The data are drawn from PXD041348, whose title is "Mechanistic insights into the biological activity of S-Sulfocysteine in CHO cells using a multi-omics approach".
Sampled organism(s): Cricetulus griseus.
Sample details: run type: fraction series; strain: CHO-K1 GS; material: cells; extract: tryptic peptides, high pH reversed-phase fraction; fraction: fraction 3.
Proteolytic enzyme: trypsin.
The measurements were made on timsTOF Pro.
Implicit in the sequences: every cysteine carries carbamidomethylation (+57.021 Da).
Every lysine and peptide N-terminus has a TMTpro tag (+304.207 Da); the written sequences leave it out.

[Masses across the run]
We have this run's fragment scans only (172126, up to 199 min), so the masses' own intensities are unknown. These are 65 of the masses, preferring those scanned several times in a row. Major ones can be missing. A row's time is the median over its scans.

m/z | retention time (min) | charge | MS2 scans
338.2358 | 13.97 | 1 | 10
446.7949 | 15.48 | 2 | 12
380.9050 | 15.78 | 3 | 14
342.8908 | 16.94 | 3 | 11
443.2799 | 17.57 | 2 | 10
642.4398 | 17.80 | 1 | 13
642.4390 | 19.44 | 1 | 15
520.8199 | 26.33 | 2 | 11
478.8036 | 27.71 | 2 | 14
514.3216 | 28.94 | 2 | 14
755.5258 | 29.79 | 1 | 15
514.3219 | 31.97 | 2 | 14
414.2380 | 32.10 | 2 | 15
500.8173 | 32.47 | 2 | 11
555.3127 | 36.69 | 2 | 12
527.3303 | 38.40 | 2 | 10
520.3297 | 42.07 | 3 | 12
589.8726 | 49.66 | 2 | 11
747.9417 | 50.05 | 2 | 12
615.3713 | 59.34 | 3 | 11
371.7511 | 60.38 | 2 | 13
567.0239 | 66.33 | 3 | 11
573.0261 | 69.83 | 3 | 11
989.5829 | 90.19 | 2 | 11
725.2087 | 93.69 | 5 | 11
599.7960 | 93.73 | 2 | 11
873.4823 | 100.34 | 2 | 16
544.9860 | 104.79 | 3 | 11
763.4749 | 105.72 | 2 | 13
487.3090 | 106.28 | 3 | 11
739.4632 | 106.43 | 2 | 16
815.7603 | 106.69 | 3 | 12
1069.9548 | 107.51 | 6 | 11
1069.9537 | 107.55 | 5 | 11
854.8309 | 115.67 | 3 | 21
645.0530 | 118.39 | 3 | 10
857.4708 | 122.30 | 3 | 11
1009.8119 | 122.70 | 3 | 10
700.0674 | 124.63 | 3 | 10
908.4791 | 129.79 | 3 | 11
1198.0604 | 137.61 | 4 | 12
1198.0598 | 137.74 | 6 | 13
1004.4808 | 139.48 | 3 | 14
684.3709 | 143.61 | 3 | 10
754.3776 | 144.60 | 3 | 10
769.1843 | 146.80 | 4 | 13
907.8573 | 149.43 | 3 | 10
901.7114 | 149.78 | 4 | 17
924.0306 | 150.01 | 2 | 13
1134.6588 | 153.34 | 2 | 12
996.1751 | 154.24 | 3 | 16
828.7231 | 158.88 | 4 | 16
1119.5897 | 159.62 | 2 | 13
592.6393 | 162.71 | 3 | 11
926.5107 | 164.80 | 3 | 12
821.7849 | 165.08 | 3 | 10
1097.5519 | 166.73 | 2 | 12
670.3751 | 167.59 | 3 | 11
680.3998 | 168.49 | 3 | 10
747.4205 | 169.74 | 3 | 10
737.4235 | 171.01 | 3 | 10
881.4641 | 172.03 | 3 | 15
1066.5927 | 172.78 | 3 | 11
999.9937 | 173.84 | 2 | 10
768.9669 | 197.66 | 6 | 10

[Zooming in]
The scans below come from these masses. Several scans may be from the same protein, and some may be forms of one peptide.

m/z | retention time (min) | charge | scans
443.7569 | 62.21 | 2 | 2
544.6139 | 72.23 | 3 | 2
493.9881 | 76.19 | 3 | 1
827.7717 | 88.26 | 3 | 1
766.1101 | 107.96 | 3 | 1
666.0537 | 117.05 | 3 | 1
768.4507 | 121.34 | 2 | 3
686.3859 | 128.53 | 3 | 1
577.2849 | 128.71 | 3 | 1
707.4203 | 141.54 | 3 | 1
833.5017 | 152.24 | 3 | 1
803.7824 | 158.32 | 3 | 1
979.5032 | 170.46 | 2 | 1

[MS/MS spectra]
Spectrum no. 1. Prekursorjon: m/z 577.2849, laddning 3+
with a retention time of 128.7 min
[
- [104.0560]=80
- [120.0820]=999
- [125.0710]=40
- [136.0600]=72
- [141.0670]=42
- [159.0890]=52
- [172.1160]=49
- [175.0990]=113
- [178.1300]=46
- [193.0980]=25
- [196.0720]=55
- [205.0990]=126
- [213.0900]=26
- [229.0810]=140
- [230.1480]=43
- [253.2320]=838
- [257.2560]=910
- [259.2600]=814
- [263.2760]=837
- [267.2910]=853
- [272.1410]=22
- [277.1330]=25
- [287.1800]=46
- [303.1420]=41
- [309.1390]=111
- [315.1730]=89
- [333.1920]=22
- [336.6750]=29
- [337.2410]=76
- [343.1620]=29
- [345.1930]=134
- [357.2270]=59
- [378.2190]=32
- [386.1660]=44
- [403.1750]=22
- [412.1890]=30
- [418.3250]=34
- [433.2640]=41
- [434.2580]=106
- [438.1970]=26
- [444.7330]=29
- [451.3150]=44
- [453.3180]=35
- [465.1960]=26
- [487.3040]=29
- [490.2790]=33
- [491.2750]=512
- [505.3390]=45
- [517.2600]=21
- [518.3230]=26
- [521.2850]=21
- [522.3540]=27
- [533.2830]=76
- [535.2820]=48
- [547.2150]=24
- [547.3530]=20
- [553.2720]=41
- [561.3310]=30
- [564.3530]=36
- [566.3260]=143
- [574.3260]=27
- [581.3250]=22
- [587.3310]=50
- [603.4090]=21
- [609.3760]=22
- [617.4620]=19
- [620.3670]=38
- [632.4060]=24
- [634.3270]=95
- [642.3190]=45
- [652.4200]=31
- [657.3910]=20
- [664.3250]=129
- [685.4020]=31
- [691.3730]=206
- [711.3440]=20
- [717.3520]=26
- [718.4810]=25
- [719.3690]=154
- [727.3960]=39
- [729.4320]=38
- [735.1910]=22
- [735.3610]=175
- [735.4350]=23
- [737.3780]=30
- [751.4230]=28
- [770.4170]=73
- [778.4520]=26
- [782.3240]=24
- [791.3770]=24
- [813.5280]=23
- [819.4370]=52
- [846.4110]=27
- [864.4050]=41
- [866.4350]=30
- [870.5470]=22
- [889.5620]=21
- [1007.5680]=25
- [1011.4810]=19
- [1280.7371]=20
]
Hits: {"EGPMFEAMIMNR": "confident"}
From: U2 snRNP-associated SURP motif-containing protein (U2surp, A0A061I1F7)
Peak identities:
120.08 immonium F
403.18 y3-17
434.26 b1
491.28 b2
533.28 y4
664.33 y5
691.37 a4
719.37 b4
735.36 y6
864.41 y7
866.44 b5
1011.48 y8

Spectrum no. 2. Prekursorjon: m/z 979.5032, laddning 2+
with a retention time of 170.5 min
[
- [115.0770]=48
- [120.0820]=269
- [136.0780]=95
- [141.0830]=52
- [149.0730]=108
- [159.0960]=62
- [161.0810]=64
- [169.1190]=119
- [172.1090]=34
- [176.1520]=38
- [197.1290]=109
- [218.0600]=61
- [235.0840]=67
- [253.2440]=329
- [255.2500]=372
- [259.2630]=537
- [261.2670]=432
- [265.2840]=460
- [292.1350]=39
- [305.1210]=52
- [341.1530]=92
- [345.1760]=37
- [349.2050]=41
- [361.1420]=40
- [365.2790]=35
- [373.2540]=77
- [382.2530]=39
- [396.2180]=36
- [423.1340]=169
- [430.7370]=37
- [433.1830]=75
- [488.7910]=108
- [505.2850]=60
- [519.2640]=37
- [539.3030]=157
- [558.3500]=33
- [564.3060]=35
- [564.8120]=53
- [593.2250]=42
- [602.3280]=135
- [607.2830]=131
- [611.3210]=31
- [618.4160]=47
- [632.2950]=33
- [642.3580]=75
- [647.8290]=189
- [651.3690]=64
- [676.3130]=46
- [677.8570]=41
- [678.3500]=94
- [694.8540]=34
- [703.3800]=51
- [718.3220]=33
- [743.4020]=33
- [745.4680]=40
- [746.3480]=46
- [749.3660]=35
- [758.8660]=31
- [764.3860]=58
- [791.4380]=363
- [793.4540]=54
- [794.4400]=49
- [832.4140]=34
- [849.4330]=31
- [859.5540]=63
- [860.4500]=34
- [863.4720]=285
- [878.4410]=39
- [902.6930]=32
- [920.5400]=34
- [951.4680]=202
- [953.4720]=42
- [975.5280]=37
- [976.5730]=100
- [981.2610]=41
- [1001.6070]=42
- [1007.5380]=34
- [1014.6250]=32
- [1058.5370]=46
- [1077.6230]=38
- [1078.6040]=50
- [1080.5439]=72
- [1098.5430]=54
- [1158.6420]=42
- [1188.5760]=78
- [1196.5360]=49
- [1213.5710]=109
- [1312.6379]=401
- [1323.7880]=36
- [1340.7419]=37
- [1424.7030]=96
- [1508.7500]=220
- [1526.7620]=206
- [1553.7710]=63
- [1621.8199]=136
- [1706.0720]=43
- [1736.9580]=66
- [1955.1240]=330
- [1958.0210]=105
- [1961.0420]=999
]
Hits: {"VCNICFDVLTLGGVS": "confident"}
From: Rabankyrin-5 (Ankfy1, A0A9J7GDE8)
Peak identities:
120.08 immonium F
423.13 internal-CFD
564.31 b2
678.35 b3
791.44 b4
951.47 b5
1007.54 y10
1080.54 b6-18
1098.54 b6
1196.54 b7-17
1213.57 b7
1312.64 b8
1508.75 b10-18
1526.76 b10
1621.82 b11-18

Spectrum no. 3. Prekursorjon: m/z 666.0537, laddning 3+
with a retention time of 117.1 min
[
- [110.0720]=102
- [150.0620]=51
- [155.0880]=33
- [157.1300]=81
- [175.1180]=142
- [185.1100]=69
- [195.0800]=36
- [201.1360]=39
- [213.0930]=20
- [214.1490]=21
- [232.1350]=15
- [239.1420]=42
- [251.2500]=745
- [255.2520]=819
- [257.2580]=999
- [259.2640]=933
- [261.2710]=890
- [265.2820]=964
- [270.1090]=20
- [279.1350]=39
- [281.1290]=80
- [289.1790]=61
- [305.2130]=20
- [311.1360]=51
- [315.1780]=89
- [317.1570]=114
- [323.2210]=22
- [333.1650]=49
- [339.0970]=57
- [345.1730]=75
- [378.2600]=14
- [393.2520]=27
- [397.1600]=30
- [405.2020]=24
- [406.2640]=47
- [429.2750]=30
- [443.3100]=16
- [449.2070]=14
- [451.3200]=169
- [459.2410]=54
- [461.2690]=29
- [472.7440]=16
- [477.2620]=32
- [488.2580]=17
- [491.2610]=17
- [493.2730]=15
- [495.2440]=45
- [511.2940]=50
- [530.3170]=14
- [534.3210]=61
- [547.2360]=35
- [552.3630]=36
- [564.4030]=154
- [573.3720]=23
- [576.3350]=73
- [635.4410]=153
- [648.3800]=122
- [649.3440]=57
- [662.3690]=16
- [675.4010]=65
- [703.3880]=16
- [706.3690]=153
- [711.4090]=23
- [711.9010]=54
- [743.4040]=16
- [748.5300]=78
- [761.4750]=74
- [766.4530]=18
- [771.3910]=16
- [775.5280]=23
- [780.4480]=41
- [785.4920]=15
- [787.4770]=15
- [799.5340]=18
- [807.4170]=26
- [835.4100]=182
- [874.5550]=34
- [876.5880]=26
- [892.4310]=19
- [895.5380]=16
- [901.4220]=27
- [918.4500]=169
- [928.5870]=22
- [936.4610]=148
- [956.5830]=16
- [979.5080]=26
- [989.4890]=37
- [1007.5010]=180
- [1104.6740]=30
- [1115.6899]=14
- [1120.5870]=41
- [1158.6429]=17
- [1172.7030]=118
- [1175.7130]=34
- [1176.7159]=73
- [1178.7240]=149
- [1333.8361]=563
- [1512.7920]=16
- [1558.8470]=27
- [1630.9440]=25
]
Hits: {"TQDGETALQLAIK": "confident"}
From: Rabankyrin-5 (Ankfy1, A0A9J7GDE8)
Peak identities:
305.21 tag ion
378.26 a1
406.26 b1
451.32 y1
534.32 b2
564.40 y2
635.44 y3
649.34 b3
706.37 b4
748.53 y4
807.42 a5
835.41 b5
876.59 y5
918.45 b6-18
936.46 b6
979.51 a7
989.49 b7-18
1007.50 b7
1120.59 b8

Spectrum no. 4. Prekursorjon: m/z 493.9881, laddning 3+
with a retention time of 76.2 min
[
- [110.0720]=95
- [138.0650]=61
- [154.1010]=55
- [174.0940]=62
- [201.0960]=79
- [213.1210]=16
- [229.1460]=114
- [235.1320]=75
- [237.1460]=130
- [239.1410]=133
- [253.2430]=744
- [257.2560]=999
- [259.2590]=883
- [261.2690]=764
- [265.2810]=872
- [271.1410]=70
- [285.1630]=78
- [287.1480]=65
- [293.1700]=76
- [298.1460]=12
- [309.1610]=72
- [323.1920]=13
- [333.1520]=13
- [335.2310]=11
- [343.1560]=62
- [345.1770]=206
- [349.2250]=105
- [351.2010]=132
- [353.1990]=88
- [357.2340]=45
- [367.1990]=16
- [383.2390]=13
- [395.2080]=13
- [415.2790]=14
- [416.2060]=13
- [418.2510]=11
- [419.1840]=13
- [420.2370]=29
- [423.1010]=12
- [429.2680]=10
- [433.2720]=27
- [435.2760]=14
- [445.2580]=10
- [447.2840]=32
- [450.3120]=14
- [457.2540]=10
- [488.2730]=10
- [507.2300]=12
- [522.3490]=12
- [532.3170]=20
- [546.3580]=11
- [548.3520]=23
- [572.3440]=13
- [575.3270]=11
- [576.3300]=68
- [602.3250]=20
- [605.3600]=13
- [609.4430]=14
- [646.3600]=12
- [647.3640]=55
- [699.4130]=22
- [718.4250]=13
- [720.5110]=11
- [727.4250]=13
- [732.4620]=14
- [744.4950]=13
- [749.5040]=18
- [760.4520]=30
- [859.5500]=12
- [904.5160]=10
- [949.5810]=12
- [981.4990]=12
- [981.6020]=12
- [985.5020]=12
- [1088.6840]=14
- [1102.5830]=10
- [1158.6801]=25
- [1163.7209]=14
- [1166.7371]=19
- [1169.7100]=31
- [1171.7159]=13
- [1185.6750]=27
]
Hits: {"AAEAILKR": "fairly confident"}
From: Rabankyrin-5 (Ankfy1, A0A9J7GDE8)
Peak identities:
447.28 b2
576.33 b3
647.36 b4
720.51 y3
760.45 b5

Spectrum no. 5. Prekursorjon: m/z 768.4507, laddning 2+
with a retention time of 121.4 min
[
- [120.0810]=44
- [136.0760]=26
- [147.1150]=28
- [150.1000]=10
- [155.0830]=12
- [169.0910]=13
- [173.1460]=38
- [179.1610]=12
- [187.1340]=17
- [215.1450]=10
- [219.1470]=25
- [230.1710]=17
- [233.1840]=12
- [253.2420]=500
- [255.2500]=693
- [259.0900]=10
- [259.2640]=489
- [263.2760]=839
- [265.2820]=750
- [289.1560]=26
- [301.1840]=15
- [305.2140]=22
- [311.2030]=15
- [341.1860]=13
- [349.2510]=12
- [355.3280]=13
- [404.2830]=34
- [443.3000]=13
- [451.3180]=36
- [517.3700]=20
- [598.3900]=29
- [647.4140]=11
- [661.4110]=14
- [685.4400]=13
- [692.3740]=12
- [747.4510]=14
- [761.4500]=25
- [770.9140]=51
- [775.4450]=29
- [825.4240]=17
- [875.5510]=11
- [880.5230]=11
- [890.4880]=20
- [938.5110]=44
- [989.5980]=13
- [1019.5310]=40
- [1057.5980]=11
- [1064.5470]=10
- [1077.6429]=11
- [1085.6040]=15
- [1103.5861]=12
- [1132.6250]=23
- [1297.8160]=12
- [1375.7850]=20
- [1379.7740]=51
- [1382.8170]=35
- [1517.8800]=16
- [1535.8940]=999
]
Hits: none found

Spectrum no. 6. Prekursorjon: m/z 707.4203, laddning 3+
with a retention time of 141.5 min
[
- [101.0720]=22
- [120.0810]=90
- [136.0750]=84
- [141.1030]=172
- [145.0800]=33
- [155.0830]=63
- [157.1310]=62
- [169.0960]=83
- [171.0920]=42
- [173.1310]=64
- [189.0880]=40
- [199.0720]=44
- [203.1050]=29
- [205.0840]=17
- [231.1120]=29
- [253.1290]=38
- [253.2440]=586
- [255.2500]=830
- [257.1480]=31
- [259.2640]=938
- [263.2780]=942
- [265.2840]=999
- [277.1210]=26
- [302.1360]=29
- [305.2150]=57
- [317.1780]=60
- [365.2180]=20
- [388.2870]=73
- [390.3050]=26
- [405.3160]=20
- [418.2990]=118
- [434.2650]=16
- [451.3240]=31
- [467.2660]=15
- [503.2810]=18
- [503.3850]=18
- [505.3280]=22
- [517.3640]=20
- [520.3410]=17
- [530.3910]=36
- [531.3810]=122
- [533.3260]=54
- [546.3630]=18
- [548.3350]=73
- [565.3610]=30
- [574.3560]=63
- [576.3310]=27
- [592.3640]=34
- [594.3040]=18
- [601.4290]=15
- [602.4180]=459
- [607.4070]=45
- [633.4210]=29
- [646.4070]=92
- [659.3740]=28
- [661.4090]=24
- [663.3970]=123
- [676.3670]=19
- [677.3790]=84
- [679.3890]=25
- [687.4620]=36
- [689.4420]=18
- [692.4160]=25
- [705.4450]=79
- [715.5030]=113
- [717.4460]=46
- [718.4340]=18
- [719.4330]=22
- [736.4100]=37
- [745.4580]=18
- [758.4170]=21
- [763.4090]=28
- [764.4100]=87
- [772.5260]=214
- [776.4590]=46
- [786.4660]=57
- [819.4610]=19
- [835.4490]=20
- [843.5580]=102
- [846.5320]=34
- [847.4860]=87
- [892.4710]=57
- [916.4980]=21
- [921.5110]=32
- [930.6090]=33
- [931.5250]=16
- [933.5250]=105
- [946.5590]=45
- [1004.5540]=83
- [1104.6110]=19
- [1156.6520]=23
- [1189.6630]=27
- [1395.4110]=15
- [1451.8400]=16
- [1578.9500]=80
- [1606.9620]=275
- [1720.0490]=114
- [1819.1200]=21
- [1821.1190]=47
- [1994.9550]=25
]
Hits: {"EVLASEAILNIPDK": "fairly confident"}
From: Polycystin-2-like protein 1 (I79_016397, G3HZA1)
Peak identities:
305.22 tag ion
434.27 b1
451.32 y1
505.33 a2
533.33 b2
548.34 y2-18
646.41 b3
663.40 y3
717.45 b4
786.47 b5-18
933.53 b6
1004.55 b7

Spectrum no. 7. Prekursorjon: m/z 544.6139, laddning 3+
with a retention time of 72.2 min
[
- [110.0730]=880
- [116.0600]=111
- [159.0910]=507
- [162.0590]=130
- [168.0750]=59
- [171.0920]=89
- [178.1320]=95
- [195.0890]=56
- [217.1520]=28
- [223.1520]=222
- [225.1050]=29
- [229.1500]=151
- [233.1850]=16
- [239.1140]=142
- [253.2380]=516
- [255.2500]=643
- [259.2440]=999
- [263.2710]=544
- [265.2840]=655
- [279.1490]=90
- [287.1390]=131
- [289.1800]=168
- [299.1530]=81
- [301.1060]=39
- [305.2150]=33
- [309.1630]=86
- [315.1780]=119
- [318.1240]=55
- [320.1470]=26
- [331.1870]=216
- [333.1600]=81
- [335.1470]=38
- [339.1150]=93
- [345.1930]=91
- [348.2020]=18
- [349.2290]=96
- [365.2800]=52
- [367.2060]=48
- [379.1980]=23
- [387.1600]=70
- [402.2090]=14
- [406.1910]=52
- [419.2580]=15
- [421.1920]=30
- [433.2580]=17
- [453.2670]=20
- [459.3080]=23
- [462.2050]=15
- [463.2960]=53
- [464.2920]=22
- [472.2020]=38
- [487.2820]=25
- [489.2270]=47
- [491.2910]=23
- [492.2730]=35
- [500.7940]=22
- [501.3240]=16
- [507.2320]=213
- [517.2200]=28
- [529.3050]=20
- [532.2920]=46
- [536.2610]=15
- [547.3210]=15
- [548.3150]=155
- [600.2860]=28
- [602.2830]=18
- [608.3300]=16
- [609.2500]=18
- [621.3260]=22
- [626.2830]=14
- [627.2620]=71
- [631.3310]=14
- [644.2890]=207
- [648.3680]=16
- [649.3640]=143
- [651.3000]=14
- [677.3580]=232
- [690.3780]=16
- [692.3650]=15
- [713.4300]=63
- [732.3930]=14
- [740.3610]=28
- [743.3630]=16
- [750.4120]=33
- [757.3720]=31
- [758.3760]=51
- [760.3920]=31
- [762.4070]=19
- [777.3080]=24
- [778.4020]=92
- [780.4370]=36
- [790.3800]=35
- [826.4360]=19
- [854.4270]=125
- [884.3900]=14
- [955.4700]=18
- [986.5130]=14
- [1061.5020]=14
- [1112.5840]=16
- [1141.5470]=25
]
Hits: {"WGETPLHTACR": "confident"}
From: Rabankyrin-5 (Ankfy1, A0A9J7GDE8)
Peak identities:
110.07 immonium H
159.09 immonium W
305.22 tag ion
318.12 y2-17
335.15 y2
348.20 internal-PLH
379.20 y6^2+
406.19 y3
463.30 a1
489.23 y4-18
491.29 b1
507.23 y4
548.32 b2
626.28 y5-18
627.26 y5-17
644.29 y5
649.36 a3
677.36 b3
740.36 y6-17
750.41 a4
757.37 y6
760.39 b4-18
778.40 b4
854.43 y7
955.47 y8
1141.55 y10

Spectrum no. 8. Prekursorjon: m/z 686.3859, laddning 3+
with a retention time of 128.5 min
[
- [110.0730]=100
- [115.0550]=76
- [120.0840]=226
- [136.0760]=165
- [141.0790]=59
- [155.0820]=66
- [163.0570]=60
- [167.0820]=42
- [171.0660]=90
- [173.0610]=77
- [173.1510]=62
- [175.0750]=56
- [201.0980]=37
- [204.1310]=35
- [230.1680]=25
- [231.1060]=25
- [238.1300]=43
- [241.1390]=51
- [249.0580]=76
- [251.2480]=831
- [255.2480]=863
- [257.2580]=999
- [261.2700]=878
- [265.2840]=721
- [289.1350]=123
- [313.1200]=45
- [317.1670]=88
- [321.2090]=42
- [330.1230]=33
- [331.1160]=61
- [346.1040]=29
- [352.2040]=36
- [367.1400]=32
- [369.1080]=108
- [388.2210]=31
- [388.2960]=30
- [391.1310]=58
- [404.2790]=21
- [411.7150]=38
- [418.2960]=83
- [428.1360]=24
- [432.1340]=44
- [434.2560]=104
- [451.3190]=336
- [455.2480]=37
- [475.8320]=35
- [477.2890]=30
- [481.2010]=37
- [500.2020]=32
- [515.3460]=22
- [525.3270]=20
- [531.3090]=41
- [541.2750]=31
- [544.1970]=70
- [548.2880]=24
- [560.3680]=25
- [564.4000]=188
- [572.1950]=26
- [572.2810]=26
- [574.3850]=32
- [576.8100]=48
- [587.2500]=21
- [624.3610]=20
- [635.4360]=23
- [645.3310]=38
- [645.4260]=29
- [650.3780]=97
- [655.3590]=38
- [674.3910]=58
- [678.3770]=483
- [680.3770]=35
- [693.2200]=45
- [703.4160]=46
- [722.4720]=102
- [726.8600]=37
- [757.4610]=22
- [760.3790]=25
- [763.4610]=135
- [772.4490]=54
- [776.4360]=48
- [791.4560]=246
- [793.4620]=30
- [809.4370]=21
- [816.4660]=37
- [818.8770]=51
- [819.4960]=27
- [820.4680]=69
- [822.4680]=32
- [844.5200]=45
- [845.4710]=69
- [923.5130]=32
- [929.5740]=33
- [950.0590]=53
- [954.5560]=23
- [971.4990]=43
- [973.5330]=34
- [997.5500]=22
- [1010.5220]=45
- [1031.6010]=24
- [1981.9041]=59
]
Hits: {"EPFLLSGGDDGTLK": "fairly confident"}
From: Glutamate-rich WD repeat-containing protein 1 (Grwd1, A0A3L7HI24)
Peak identities:
434.26 b1
451.32 y1
531.31 b2
564.40 y2
650.38 a3
678.38 b3
680.38 parent-18^3+
722.47 y4
763.46 a4
791.46 b4
820.47 y5-17

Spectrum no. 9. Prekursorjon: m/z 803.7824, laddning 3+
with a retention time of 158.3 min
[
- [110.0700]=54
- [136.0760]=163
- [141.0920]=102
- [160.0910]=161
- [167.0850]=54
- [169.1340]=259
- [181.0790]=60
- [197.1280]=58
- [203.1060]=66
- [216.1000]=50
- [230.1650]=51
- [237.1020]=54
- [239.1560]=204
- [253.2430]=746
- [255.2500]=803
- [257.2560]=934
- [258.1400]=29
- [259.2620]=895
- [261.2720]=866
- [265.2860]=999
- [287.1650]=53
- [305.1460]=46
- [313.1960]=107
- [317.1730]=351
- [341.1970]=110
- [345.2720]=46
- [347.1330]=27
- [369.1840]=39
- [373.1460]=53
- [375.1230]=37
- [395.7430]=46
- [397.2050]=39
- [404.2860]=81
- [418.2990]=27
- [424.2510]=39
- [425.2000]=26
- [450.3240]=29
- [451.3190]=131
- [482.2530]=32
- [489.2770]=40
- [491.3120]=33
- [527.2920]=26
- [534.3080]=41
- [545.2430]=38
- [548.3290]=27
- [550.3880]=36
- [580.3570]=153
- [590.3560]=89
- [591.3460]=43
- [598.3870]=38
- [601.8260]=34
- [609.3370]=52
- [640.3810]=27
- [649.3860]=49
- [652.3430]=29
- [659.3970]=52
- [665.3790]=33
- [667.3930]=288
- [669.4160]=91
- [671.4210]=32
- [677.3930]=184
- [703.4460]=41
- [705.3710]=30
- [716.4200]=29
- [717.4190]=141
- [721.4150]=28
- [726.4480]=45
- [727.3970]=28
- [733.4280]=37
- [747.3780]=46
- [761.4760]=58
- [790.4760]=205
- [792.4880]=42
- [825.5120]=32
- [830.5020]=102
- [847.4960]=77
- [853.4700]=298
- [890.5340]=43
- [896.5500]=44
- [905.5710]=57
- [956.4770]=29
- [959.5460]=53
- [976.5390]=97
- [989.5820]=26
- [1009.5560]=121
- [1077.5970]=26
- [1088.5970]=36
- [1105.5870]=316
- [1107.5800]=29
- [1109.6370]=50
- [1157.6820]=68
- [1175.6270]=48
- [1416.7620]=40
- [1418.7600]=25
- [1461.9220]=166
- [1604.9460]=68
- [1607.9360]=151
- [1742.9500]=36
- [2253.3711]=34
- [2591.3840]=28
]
Hits: {"VSWLGEEPVVGVWSEK": "confident"}
From: Glutamate-rich WD repeat-containing protein 1 (Grwd1, A0A3L7HI24)
Peak identities:
404.29 b1
451.32 y1
491.31 b2
580.36 y2
649.39 y3-18
667.39 y3
677.39 b3
790.48 b4
847.50 b5
853.47 y4
976.54 b6
1009.56 y6
1105.59 b7
1416.76 y10-17
1742.95 b13

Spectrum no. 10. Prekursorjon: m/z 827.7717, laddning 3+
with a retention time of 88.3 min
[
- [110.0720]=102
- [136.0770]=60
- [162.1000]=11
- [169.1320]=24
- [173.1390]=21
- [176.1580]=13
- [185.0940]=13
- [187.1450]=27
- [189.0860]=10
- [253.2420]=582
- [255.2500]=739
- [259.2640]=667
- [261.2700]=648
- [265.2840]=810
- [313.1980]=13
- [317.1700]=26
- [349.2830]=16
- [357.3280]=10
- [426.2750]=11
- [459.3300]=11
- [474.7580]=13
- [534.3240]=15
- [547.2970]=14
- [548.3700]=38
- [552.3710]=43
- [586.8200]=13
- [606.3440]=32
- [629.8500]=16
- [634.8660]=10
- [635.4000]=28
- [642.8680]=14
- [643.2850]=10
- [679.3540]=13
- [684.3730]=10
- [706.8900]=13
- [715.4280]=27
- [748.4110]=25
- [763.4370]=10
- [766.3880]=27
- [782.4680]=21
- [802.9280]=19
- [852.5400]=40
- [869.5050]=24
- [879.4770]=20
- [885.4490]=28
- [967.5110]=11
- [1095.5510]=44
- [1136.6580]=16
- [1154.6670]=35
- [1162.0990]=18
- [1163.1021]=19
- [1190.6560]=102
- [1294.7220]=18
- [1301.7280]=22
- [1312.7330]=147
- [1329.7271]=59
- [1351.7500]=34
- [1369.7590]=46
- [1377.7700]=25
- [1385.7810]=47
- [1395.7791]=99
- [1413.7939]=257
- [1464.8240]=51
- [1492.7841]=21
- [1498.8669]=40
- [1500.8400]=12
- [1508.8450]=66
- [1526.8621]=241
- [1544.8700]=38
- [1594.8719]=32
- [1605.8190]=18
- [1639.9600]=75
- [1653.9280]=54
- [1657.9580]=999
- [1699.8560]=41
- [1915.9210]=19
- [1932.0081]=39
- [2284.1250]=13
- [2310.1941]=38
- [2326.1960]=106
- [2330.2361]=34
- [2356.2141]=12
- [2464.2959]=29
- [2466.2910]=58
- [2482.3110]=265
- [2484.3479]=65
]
Hits: {"SGTESLSEPVPSHSFSPK": "fairly confident"}
From: Polycystin-2-like protein 1 (I79_016397, G3HZA1)
Peak identities:
110.07 immonium H
547.30 y7^2+
548.37 y2
586.82 y8-18^2+
635.40 y3
679.35 b4
766.39 b5
782.47 y4
869.51 y5
879.48 b6
1095.55 b8
1190.66 y8
1369.76 y10-17
1699.86 b14
1915.92 b16-18
1932.01 y15

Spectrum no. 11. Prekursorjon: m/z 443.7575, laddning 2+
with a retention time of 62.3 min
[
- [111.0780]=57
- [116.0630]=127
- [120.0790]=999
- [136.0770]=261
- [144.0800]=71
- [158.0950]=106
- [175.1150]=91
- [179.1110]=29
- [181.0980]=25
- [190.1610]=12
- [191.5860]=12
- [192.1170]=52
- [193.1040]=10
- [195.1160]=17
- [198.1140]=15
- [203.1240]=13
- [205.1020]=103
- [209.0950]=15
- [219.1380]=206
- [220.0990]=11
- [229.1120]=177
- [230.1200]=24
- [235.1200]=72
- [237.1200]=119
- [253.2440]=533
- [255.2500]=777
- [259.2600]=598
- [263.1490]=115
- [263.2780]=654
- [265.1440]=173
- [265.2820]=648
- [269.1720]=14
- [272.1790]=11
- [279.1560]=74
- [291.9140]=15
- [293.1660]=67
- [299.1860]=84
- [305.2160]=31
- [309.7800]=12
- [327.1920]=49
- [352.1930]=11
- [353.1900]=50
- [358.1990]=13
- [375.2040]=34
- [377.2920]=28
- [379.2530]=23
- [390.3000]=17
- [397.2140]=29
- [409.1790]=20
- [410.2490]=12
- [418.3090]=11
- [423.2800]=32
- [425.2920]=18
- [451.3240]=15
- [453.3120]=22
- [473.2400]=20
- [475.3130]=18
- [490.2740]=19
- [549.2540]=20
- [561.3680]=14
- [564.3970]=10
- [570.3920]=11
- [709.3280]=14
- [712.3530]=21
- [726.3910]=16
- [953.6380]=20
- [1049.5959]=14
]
Hits: unassigned

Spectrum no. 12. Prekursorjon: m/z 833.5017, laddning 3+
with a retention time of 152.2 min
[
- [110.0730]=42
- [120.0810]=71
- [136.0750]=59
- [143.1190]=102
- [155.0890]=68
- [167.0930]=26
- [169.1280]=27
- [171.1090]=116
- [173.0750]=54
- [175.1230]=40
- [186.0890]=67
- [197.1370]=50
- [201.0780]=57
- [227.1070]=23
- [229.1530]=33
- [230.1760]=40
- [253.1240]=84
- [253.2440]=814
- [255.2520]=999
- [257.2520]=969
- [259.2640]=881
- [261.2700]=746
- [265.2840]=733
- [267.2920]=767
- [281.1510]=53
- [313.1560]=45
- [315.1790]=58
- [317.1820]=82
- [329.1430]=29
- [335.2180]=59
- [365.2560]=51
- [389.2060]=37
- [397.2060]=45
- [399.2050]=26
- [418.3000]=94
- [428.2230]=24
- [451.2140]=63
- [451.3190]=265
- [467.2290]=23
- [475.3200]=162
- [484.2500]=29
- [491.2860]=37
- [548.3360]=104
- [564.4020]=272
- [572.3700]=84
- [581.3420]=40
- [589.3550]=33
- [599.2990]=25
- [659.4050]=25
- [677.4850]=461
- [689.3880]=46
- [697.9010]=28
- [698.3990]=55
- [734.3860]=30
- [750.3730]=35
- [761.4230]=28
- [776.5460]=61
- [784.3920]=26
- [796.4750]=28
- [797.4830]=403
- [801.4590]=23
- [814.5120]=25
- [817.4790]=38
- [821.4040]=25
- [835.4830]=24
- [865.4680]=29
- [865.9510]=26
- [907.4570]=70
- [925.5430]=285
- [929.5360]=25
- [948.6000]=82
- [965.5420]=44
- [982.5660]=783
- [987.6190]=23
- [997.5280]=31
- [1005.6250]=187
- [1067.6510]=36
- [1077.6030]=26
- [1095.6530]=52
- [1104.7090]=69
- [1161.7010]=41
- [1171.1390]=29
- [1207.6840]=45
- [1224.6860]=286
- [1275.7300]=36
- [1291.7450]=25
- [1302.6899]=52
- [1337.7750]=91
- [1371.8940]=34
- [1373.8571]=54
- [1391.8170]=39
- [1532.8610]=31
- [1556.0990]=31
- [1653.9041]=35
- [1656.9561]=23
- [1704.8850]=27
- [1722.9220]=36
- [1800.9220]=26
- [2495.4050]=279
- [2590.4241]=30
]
Hits: {"LGPPQQGLELGVGDGVLLK": "confident"}
From: DNA ligase (Lig1, A0A8C2LMD6)
Peak identities:
329.14 internal-GVGD
418.30 b1
451.32 y1
475.32 b2
564.40 y2
572.37 b3
677.49 y3
776.55 y4
797.48 b5
925.54 b6
948.60 y6
965.54 b7-17
982.57 b7
987.62 y7-18
1005.63 y7
1067.65 a8
1095.65 b8
1104.71 y8
1161.70 y9
1207.68 b9-17
1224.69 b9
1337.78 b10
1532.86 b13-18
1722.92 b15

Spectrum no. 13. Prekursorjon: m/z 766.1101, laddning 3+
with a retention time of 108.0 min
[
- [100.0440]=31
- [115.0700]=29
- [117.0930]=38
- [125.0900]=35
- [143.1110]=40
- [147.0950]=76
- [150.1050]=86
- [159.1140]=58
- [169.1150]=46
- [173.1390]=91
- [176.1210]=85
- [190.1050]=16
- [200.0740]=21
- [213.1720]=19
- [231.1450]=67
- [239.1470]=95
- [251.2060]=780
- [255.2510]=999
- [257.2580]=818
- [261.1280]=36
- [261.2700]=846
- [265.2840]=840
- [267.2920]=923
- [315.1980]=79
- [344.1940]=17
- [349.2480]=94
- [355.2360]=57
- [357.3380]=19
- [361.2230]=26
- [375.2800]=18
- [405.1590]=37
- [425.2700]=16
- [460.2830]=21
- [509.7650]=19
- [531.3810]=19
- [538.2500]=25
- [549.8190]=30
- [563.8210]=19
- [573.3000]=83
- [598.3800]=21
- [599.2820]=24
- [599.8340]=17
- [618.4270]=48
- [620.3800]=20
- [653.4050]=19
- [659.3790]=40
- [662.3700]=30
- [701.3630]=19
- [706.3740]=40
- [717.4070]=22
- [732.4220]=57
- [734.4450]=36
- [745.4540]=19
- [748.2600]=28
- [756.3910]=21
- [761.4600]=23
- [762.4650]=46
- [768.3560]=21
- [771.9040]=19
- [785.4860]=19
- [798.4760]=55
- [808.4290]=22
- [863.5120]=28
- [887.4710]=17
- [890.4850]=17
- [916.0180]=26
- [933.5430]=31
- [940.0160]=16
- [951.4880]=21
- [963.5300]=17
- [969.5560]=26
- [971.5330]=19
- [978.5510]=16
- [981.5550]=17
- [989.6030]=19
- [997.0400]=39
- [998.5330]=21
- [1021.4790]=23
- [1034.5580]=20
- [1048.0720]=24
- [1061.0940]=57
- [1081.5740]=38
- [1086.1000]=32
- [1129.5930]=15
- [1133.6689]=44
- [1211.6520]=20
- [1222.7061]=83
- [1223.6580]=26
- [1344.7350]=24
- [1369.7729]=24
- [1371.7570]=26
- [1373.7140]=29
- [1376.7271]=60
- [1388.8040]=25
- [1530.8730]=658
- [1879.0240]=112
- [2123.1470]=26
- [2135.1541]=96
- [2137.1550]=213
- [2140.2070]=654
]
Hits: {"LLSSITEDKQPDSVR": "fairly confident"}
From: tRNA-specific adenosine deaminase 1 (Adat1, A0A9J7K3V2)
Peak identities:
344.19 y3-17
361.22 y3
531.38 b2
573.30 y5
701.36 y6
940.02 y14^2+
1133.67 y7
1879.02 y14

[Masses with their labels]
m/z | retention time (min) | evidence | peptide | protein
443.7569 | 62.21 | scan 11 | unlabelled | -
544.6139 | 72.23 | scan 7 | WGETPLHTACR | Ankfy1
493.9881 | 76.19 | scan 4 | AAEAILKR | Ankfy1
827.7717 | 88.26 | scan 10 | SGTESLSEPVPSHSFSPK | Polycystin-2-like protein 1 (G3HZA1)
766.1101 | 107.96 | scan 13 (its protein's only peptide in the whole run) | LLSSITEDKQPDSVR | Adat1 (rests on one peptide)
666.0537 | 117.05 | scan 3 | TQDGETALQLAIK | Ankfy1
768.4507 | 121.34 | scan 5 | unlabelled | -
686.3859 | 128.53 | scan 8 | EPFLLSGGDDGTLK | Grwd1
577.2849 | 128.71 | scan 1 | EGPMFEAMIMNR | U2surp
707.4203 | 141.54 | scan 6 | EVLASEAILNIPDK | Polycystin-2-like protein 1 (G3HZA1)
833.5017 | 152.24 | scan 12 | LGPPQQGLELGVGDGVLLK | Lig1
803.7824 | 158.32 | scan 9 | VSWLGEEPVVGVWSEK | Grwd1
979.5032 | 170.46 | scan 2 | VCNICFDVLTLGGVS | Ankfy1

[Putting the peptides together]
- Scans 2, 3, 4 and 7: 4 peptides of Rabankyrin-5 (Ankfy1, A0A9J7GDE8). These scans cover residues 490-500, 652-664, 852-859 and 1155-1169 of its 1169 residues.
- Scans 6 and 10: 2 peptides of Polycystin-2-like protein 1 (I79_016397, G3HZA1). These scans cover residues 825-842 and 1202-1215 of its 1248 residues.
- Scans 8 and 9: 2 peptides of Glutamate-rich WD repeat-containing protein 1 (Grwd1, A0A3L7HI24). These scans cover residues 156-171 and 319-332 of its 445 residues.